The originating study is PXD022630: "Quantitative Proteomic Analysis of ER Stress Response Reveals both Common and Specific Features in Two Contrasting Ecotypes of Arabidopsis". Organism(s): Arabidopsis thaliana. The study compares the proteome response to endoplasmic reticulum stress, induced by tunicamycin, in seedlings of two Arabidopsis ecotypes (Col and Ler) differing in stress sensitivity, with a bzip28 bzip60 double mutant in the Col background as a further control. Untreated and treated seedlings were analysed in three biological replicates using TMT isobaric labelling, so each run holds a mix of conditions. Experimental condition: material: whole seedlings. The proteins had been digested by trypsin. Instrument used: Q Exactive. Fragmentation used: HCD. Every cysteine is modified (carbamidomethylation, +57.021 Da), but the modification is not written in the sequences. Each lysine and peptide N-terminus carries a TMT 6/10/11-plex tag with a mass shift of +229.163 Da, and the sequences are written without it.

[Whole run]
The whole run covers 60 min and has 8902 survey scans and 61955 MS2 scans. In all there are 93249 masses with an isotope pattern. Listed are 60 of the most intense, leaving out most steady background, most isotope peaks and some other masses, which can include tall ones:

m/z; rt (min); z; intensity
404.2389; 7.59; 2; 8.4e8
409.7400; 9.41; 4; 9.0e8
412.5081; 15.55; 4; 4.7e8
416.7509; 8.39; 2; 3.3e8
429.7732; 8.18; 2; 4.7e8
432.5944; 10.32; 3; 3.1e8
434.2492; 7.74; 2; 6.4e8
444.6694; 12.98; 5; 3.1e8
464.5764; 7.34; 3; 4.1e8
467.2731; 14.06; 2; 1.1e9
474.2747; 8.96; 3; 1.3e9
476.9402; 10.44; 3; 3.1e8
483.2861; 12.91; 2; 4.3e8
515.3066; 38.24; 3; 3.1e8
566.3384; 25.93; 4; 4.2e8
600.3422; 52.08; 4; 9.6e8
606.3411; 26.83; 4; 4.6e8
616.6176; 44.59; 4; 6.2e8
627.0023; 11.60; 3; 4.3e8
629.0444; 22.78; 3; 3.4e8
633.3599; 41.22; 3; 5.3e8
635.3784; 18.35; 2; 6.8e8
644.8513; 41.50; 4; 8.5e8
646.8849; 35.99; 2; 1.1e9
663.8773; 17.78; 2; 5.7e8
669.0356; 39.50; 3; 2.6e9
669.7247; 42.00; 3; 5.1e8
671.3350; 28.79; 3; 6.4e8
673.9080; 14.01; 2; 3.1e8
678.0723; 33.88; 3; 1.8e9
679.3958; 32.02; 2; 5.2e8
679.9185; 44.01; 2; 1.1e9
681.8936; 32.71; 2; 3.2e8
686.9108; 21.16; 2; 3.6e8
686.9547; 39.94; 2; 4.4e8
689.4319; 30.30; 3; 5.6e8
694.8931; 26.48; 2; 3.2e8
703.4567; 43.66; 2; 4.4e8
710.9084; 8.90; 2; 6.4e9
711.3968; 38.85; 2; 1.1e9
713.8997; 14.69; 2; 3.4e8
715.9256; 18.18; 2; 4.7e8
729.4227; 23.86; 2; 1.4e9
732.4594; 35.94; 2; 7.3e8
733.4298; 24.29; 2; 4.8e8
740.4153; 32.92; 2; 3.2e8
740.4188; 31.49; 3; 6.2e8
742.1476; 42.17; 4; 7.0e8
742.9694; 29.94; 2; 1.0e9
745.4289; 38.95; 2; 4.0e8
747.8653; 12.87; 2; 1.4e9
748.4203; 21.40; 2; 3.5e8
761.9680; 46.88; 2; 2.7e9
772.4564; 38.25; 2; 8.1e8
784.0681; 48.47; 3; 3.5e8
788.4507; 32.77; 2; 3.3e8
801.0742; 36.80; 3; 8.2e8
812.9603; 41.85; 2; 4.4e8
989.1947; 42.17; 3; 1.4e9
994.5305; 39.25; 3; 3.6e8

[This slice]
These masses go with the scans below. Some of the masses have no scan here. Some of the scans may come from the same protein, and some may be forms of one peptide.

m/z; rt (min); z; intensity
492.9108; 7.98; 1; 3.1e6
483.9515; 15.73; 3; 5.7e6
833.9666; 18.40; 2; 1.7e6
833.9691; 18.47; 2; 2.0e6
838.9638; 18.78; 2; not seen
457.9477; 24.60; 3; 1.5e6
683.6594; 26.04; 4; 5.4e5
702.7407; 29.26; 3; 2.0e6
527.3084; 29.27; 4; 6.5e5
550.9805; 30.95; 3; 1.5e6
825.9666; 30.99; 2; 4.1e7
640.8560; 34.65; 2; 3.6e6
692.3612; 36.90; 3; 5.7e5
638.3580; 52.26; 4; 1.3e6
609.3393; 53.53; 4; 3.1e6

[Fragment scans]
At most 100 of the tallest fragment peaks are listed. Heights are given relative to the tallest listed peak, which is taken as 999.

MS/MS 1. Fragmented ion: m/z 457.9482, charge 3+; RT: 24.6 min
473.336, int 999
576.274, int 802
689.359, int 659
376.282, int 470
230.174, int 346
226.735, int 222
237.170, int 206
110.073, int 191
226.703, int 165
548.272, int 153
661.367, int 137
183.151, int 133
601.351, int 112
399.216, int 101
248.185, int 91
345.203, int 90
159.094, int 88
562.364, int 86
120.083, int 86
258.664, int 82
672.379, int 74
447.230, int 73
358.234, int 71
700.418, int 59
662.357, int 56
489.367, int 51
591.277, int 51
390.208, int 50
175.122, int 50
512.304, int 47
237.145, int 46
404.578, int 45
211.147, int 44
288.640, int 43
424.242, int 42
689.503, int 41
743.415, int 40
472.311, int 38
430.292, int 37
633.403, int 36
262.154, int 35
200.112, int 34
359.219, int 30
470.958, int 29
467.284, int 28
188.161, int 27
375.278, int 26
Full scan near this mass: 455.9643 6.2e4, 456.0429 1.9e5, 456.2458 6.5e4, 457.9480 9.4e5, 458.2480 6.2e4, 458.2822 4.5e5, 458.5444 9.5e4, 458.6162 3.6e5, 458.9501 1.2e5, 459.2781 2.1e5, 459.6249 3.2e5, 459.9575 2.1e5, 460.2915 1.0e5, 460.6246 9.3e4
Call: CGEIPIPK, 99%
Matched peaks: 183.15 (int. IP-28), 211.15 (int. IP), 230.17 (cleaved tag), 237.17 (y2^2), 376.28 (y1), 390.21 (b1), 447.23 (b2), 473.34 (y2), 548.27 (a3), 576.27 (b3), 661.37 (a4), 689.36 (b4)

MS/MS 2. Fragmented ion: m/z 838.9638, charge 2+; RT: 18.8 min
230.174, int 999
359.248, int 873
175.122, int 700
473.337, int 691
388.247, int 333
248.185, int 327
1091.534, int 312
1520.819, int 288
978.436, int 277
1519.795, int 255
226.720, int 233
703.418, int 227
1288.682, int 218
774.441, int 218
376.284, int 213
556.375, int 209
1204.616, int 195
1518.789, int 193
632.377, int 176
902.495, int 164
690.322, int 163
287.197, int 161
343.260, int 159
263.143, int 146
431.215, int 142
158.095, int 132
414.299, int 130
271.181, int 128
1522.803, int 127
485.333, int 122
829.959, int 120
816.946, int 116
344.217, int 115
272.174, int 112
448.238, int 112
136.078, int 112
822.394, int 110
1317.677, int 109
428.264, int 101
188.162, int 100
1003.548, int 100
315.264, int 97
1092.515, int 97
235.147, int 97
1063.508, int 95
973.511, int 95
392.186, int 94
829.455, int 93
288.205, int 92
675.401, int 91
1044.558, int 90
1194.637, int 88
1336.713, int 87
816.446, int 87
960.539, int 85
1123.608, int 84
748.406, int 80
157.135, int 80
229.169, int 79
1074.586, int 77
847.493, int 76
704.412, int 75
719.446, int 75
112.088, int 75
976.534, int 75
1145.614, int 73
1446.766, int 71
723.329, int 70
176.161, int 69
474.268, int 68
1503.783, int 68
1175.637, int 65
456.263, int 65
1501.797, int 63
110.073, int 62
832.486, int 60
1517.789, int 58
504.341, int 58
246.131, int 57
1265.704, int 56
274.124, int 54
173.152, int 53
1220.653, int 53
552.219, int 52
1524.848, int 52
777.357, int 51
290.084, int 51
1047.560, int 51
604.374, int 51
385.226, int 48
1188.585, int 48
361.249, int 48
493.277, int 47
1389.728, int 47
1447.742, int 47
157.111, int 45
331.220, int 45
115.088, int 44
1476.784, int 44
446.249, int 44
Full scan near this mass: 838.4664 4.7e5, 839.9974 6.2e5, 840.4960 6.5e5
Call: ESEDSSNLIPK, 99%
Matched peaks: 230.17 (cleaved tag), 331.22 (a1), 359.25 (y1-17), 376.28 (y1), 428.26 (int. SNLI), 446.25 (b2), 473.34 (y2), 690.32 (b4), 777.36 (b5), 829.96 (precursor-18^2), 978.44 (b7), 1091.53 (b8), 1204.62 (b9)

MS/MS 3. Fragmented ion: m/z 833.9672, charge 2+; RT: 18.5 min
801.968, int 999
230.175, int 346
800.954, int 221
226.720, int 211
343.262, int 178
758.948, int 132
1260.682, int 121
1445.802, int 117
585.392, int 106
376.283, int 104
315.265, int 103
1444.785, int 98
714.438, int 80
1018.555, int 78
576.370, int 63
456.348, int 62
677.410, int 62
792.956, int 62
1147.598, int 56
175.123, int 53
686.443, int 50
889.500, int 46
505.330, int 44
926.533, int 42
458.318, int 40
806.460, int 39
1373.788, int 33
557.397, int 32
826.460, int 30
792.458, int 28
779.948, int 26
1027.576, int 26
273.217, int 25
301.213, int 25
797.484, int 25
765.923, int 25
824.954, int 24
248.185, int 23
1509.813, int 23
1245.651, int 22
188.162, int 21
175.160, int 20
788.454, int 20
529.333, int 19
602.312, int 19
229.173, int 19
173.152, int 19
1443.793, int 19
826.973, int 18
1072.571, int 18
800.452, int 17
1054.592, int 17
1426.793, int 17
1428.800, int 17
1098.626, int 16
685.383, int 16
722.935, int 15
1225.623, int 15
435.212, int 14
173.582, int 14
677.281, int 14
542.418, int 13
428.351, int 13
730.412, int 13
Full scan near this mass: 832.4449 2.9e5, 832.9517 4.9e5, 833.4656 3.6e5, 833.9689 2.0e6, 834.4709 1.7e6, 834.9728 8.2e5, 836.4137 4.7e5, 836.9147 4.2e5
Call: ILEEM(+15.99)ETAEK, 99%
Matched peaks: 230.18 (cleaved tag), 315.27 (a1), 343.26 (b1), 376.28 (y1), 428.35 (a2), 456.35 (b2), 505.33 (y2), 557.40 (a3), 576.37 (y3), 585.39 (b3), 677.41 (y4), 686.44 (a4), 714.44 (b4), 788.45 (y5-18), 797.48 (b5-64), 801.97 (precursor-64^2), 806.46 (y5), 824.95 (precursor-18^2), 889.50 (y6-64), 926.53 (b6-64), 1018.56 (y7-64), 1027.58 (b7-64), 1147.60 (y8-64), 1260.68 (y9-64)

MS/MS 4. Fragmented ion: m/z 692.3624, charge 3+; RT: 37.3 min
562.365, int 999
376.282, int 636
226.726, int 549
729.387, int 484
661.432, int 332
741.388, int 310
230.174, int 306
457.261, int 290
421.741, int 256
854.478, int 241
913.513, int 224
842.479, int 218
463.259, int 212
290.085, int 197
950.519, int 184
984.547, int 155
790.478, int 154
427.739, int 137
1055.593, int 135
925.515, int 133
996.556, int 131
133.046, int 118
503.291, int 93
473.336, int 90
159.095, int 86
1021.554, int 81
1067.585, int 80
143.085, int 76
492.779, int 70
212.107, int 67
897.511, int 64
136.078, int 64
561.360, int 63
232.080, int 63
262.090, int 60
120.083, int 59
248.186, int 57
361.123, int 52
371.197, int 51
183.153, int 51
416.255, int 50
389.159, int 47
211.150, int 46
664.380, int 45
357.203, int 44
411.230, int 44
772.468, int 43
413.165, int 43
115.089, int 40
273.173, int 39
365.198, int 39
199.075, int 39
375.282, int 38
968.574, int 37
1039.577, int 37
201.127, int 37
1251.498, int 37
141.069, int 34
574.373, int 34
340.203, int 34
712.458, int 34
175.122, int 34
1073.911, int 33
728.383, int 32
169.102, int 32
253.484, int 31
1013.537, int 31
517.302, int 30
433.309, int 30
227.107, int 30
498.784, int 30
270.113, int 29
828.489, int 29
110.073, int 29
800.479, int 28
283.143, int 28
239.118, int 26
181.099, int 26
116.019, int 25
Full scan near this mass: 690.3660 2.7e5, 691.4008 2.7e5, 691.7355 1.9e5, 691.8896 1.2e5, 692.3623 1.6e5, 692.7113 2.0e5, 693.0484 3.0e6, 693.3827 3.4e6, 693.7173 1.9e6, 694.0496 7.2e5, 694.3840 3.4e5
Call: no peptide assigned

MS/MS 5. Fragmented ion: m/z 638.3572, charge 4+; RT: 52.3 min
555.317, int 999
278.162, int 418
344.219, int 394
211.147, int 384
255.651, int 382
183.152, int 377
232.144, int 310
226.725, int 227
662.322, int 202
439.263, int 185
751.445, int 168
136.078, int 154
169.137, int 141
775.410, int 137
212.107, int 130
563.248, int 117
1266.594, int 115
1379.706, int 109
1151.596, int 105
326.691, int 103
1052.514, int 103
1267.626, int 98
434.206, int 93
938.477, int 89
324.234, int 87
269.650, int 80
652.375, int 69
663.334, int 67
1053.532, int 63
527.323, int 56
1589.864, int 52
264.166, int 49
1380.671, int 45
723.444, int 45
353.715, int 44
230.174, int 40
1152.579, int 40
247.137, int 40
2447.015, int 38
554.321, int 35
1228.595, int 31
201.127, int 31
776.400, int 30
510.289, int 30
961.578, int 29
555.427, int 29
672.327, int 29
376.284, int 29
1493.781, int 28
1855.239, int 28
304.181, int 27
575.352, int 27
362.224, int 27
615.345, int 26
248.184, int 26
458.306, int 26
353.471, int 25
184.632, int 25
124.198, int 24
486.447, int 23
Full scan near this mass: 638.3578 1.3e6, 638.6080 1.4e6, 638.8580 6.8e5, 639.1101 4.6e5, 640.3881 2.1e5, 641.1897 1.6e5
Call: NPNPVPIPLIDVNYLVESDGR, 99%
Matched peaks: 136.08 (Y immonium), 183.15 (int. PI-28), 211.15 (int. PI), 212.11 (int. PN), 230.17 (cleaved tag), 232.14 (y2), 324.23 (int. IPL), 344.22 (b1), 434.21 (y4), 439.26 (int. PLID), 527.32 (a3), 555.32 (b3), 563.25 (y5), 652.38 (b4), 662.32 (y6), 663.33 (y6 iso1), 723.44 (a5), 751.45 (b5), 775.41 (y7), 938.48 (y8), 961.58 (b7), 1052.51 (y9), 1053.53 (y9 iso1), 1151.60 (y10), 1266.59 (y11), 1379.71 (y12), 1589.86 (y14)

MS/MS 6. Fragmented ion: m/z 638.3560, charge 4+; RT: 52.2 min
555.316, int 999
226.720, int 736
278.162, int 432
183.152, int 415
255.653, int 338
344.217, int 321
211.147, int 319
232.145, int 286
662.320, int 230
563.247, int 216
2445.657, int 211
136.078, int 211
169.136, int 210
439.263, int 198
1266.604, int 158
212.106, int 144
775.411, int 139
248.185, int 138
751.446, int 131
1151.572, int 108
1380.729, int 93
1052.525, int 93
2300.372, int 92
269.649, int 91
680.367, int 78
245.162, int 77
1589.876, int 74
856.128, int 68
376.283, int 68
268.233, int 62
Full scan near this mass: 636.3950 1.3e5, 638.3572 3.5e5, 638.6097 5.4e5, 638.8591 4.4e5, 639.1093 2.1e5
Same precursor as scan 5 and at about the same time. Shared peaks include scan 5's y2, y5, y6, y7, y9, y10, y11 and y14.
Call: NPNPVPIPLIDVNYLVESDGR, 99%
Matched peaks: 136.08 (Y immonium), 183.15 (int. PI-28), 211.15 (int. PI), 212.11 (int. PN), 232.15 (y2), 344.22 (b1), 439.26 (int. PLID), 555.32 (b3), 563.25 (y5), 662.32 (y6), 751.45 (b5), 775.41 (y7), 1052.53 (y9), 1151.57 (y10), 1266.60 (y11), 1589.88 (y14)

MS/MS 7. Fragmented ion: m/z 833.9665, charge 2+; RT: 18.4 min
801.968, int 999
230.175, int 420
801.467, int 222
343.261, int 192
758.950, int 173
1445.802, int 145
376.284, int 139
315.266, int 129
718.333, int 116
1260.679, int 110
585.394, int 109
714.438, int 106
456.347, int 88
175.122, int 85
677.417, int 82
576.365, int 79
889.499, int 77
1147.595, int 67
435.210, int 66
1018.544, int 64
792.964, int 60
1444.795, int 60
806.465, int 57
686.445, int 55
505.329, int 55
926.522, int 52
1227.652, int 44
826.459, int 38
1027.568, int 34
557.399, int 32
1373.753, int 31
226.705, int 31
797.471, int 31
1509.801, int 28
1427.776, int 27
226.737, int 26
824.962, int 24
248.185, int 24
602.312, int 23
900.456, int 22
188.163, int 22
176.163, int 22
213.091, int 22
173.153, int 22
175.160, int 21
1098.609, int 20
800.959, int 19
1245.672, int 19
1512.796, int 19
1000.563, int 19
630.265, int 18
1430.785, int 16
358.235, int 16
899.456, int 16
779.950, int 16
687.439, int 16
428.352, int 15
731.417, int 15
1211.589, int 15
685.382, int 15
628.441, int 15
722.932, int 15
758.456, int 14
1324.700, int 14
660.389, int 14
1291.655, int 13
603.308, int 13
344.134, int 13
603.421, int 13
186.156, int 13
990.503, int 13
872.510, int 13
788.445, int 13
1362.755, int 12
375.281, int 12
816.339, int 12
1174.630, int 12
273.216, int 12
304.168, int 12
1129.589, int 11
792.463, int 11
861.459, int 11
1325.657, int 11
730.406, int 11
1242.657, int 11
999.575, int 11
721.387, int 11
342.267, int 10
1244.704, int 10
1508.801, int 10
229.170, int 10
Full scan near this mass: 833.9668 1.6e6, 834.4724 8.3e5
The same precursor as scan 3 and at about the same time. The peaks in common include scan 3's b2, b3, b4, y1, y2, y3, y4 and y5.
Call: ILEEM(+15.99)ETAEK, 99%
Matched peaks: 230.18 (cleaved tag), 315.27 (a1), 343.26 (b1), 376.28 (y1), 428.35 (a2), 456.35 (b2), 505.33 (y2), 557.40 (a3), 576.37 (y3), 585.39 (b3), 660.39 (y4-17), 677.42 (y4), 686.45 (a4), 687.44 (a4 iso1), 714.44 (b4), 788.45 (y5-18), 797.47 (b5-64), 801.97 (precursor-64^2), 806.47 (y5), 824.96 (precursor-18^2), 889.50 (y6-64), 926.52 (b6-64), 1018.54 (y7-64), 1027.57 (b7-64), 1098.61 (b8-64), 1147.60 (y8-64), 1211.59 (y8), 1227.65 (b9-64), 1260.68 (y9-64), 1291.66 (b9)

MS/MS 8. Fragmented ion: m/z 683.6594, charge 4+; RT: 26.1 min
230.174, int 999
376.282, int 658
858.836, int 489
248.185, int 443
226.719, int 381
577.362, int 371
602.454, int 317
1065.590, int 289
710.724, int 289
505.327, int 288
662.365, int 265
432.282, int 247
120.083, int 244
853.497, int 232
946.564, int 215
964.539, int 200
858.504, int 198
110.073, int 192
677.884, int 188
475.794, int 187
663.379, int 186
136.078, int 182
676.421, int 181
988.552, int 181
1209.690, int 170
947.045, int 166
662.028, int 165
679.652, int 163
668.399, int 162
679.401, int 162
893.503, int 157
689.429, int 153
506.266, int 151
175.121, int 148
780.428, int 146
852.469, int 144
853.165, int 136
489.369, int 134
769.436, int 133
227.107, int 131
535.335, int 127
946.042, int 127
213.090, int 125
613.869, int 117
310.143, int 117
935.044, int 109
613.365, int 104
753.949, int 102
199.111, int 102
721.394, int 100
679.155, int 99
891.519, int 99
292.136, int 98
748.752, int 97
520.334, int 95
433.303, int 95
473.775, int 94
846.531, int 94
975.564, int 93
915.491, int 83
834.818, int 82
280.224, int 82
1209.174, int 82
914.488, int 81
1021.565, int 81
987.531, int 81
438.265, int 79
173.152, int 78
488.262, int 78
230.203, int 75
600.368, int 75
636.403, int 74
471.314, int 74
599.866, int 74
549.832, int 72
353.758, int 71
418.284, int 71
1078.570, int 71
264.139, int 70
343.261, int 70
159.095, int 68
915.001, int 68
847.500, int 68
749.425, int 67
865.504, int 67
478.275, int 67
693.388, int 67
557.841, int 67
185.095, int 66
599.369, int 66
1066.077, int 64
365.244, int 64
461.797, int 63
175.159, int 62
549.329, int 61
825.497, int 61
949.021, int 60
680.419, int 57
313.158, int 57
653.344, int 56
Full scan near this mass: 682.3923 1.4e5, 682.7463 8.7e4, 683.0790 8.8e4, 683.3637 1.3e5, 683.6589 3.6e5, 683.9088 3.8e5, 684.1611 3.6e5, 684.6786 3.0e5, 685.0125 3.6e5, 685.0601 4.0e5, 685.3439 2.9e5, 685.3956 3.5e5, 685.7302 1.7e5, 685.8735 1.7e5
Call: KFESFQESSKEDLIK, 99%
Matched peaks: 120.08 (F immonium), 230.17 (cleaved tag), 376.28 (y1), 432.28 (b3^2), 475.79 (b4^2), 489.37 (y2), 549.33 (b5^2), 549.83 (b5^2 iso1), 602.45 (y3), 613.37 (b6^2), 613.87 (b6^2 iso1), 677.88 (b7^2), 679.16 (precursor-18^4), 679.40 (precursor-17^4), 679.65 (precursor-17^4 iso1), 680.42 (y8-18^2), 689.43 (y8^2), 710.72 (b12^3), 721.39 (b8^2), 753.95 (y9^2), 846.53 (y5), 891.52 (y11^2), 935.04 (y12^2), 1065.59 (b12^2), 1066.08 (b12^2 iso1)

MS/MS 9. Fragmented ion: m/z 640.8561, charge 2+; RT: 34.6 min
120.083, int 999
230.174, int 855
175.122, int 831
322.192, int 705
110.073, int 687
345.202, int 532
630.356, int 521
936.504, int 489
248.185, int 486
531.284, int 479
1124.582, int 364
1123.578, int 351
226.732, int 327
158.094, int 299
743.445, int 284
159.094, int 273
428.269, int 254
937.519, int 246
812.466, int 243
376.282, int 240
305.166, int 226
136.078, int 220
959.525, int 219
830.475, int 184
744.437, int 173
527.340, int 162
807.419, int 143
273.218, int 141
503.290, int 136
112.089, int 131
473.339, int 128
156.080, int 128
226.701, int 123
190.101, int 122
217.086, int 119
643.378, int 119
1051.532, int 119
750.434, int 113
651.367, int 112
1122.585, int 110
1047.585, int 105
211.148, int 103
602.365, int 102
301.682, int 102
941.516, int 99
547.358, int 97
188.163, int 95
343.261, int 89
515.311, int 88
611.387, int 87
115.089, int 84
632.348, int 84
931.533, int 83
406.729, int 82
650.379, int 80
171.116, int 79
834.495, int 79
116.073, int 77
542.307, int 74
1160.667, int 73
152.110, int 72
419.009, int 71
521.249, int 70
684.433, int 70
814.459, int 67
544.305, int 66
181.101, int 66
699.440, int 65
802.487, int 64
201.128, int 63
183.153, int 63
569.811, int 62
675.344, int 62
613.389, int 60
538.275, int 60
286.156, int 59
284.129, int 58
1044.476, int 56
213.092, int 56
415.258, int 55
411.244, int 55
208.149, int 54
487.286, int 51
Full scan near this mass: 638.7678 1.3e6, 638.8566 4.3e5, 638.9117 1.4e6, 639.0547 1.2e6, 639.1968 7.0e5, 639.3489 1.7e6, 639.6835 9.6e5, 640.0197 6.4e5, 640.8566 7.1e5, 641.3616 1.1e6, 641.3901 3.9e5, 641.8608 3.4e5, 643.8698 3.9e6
Call: DWVLSEFR, 99%
Matched peaks: 112.09 (R-17 immonium), 120.08 (F immonium), 158.09 (y1-17), 159.09 (W immonium), 175.12 (y1), 201.13 (int. LS), 217.09 (int. SE), 230.17 (cleaved tag), 286.16 (int. WV), 305.17 (y2-17), 322.19 (y2), 345.20 (b1), 503.29 (a2), 521.25 (y4-17), 531.28 (b2), 538.28 (y4), 602.37 (a3), 630.36 (b3), 632.35 (precursor-17^2), 651.37 (y5), 743.45 (b4), 744.44 (b4 iso1), 750.43 (y6), 802.49 (a5), 812.47 (b5-18), 830.48 (b5), 931.53 (a6), 936.50 (y7), 937.52 (y7 iso1), 941.52 (b6-18), 959.53 (b6)

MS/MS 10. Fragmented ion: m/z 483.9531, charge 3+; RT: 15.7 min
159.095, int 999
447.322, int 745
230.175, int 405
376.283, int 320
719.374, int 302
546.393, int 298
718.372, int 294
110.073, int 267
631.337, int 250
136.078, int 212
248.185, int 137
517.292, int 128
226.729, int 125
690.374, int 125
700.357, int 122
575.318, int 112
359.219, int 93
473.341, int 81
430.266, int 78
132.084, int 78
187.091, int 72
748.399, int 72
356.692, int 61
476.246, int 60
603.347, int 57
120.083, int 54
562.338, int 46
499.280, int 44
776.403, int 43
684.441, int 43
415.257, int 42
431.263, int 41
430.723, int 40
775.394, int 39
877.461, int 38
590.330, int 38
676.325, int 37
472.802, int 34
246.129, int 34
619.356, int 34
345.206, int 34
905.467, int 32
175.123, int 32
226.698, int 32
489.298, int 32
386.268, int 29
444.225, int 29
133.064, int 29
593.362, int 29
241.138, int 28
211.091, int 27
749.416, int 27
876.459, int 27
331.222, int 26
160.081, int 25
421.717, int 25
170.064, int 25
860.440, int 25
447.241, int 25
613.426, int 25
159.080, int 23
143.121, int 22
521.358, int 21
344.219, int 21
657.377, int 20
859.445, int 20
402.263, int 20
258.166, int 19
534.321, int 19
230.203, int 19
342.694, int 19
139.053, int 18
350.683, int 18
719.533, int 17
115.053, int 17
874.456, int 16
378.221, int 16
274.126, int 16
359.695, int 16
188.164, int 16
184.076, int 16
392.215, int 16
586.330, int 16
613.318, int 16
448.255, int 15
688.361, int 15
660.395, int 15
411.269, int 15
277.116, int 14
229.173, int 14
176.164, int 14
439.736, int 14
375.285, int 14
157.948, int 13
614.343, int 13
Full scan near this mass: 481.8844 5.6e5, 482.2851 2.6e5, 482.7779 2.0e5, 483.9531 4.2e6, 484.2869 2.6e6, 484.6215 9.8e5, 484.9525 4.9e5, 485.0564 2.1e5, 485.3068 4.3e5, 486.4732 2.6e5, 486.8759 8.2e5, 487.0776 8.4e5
Call: EASNSWVAK, 95%
Matched peaks: 159.10 (W immonium), 230.18 (cleaved tag), 331.22 (a1), 359.22 (b1), 376.28 (y1), 402.26 (a2), 447.32 (y2), 489.30 (a3), 499.28 (b3-18), 517.29 (b3), 546.39 (y3), 603.35 (a4), 631.34 (b4), 690.37 (a5), 700.36 (b5-18), 718.37 (b5)

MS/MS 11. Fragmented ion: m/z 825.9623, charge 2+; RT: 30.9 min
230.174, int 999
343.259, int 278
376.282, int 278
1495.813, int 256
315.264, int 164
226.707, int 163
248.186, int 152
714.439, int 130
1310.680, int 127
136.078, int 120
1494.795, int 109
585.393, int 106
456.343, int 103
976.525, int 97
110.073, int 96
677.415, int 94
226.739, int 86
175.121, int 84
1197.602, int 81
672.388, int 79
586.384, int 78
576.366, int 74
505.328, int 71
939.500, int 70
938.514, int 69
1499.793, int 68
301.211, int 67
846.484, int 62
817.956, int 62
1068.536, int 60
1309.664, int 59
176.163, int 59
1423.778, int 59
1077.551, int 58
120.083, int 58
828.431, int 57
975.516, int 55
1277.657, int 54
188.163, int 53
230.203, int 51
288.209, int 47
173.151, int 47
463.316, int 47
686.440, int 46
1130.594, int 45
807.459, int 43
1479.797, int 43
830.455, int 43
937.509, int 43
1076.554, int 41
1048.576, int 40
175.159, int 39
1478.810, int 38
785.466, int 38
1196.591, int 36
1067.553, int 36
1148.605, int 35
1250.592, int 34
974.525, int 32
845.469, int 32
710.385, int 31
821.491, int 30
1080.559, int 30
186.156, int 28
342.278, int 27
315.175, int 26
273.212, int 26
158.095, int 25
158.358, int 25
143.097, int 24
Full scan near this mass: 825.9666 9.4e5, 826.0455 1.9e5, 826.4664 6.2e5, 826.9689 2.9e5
Compared with scan 7, the neutral mass is about 16.01 Da lighter. Recurring here: that scan's b1, b2, b3, b4, y1, y2, y3 and y4.
Call: ILEEMETAEK, 99%
Matched peaks: 230.17 (cleaved tag), 315.26 (a1), 343.26 (b1), 376.28 (y1), 456.34 (b2), 505.33 (y2), 576.37 (y3), 585.39 (b3), 677.42 (y4), 686.44 (a4), 714.44 (b4), 845.47 (b5), 937.51 (y6), 974.53 (b6)

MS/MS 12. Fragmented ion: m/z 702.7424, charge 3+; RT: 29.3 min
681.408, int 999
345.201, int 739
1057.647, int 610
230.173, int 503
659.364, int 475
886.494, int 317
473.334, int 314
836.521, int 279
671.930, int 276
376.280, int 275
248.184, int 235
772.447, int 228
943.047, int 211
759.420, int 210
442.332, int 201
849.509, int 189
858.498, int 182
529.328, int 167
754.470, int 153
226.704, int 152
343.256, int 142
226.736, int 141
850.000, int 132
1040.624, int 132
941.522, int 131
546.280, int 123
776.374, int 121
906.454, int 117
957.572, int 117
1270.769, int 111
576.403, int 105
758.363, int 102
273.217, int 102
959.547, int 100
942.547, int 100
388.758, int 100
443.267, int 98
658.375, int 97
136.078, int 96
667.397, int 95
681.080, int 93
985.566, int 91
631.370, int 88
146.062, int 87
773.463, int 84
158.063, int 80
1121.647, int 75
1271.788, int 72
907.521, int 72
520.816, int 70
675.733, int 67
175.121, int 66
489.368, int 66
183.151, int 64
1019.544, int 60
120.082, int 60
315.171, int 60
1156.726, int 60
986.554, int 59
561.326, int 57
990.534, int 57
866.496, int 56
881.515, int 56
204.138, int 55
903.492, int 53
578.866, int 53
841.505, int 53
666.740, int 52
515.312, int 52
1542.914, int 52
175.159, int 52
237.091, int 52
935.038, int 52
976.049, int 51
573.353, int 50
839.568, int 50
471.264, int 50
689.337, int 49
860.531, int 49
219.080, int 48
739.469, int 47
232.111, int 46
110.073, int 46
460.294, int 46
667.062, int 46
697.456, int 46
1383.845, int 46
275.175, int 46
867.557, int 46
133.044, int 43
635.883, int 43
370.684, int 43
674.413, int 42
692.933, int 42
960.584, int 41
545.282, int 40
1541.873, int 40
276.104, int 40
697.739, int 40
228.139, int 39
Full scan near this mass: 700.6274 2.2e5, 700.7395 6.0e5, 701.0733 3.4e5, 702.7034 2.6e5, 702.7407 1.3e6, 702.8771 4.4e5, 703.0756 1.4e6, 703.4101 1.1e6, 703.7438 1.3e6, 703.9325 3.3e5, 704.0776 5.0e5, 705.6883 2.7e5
Call: N(+0.98)GSGLINVPM(+15.99)TFRPK, 99%
Matched peaks: 120.08 (F immonium), 230.17 (cleaved tag), 315.17 (int. GSGL), 345.20 (b1), 376.28 (y1), 388.76 (y4^2), 473.33 (y2), 529.33 (y7-64^2), 546.28 (b4), 561.33 (y7^2), 631.37 (a5), 659.36 (b5), 681.41 (precursor-64^3), 772.45 (b6), 773.46 (b6 iso1), 849.51 (y14-64^2), 850.00 (y14-64^2 iso1), 858.50 (a7), 860.53 (y5-17), 881.52 (y14^2), 886.49 (b7), 957.57 (a8), 960.58 (y6-64), 985.57 (b8), 986.55 (b8 iso1), 1057.65 (y7-64), 1121.65 (y7), 1156.73 (y8-64), 1270.77 (y9-64), 1271.79 (y9-64 iso1), 1383.85 (y10-64), 1542.91 (y11-18)

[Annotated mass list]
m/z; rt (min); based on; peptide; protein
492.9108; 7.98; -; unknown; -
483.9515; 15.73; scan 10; EASNSWVAK; PSB27-1
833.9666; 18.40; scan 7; ILEEM(+15.99)ETAEK; PSB27-1
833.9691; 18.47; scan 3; ILEEM(+15.99)ETAEK; PSB27-1
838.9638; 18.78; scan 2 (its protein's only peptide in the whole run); ESEDSSNLIPK; SMC4 (rests on one peptide)
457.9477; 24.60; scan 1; CGEIPIPK; hypothetical protein (A0A7G2EKA0)
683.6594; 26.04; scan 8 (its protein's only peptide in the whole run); KFESFQESSKEDLIK; PAF2 (rests on one peptide)
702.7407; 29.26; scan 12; N(+0.98)GSGLINVPM(+15.99)TFRPK; hypothetical protein (A0A7G2EKA0)
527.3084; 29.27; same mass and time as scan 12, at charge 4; N(+0.98)GSGLINVPM(+15.99)TFRPK; hypothetical protein (A0A7G2EKA0)
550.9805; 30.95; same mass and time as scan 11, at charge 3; ILEEMETAEK; PSB27-1
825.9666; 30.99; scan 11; ILEEMETAEK; PSB27-1
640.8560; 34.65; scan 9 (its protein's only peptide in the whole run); DWVLSEFR; RH20 (rests on one peptide)
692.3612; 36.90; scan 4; unknown; -
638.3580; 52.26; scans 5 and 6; NPNPVPIPLIDVNYLVESDGR; hypothetical protein (A0A7G2EKA0)
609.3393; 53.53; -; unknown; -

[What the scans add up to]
- Scans 1, 5, 6 and 12: 3 peptides of hypothetical protein (AT9943_LOCUS9383, A0A7G2EKA0). These scans cover residues 93-113, 183-190 and 255-269 of its 335 residues.
- Scans 3, 7, 10 and 11: 2 peptides of Photosystem II repair protein PSB27-H1, chloroplastic (PSB27-1, Q9LR64). These scans cover residues 107-115 and 159-168 of its 174 residues.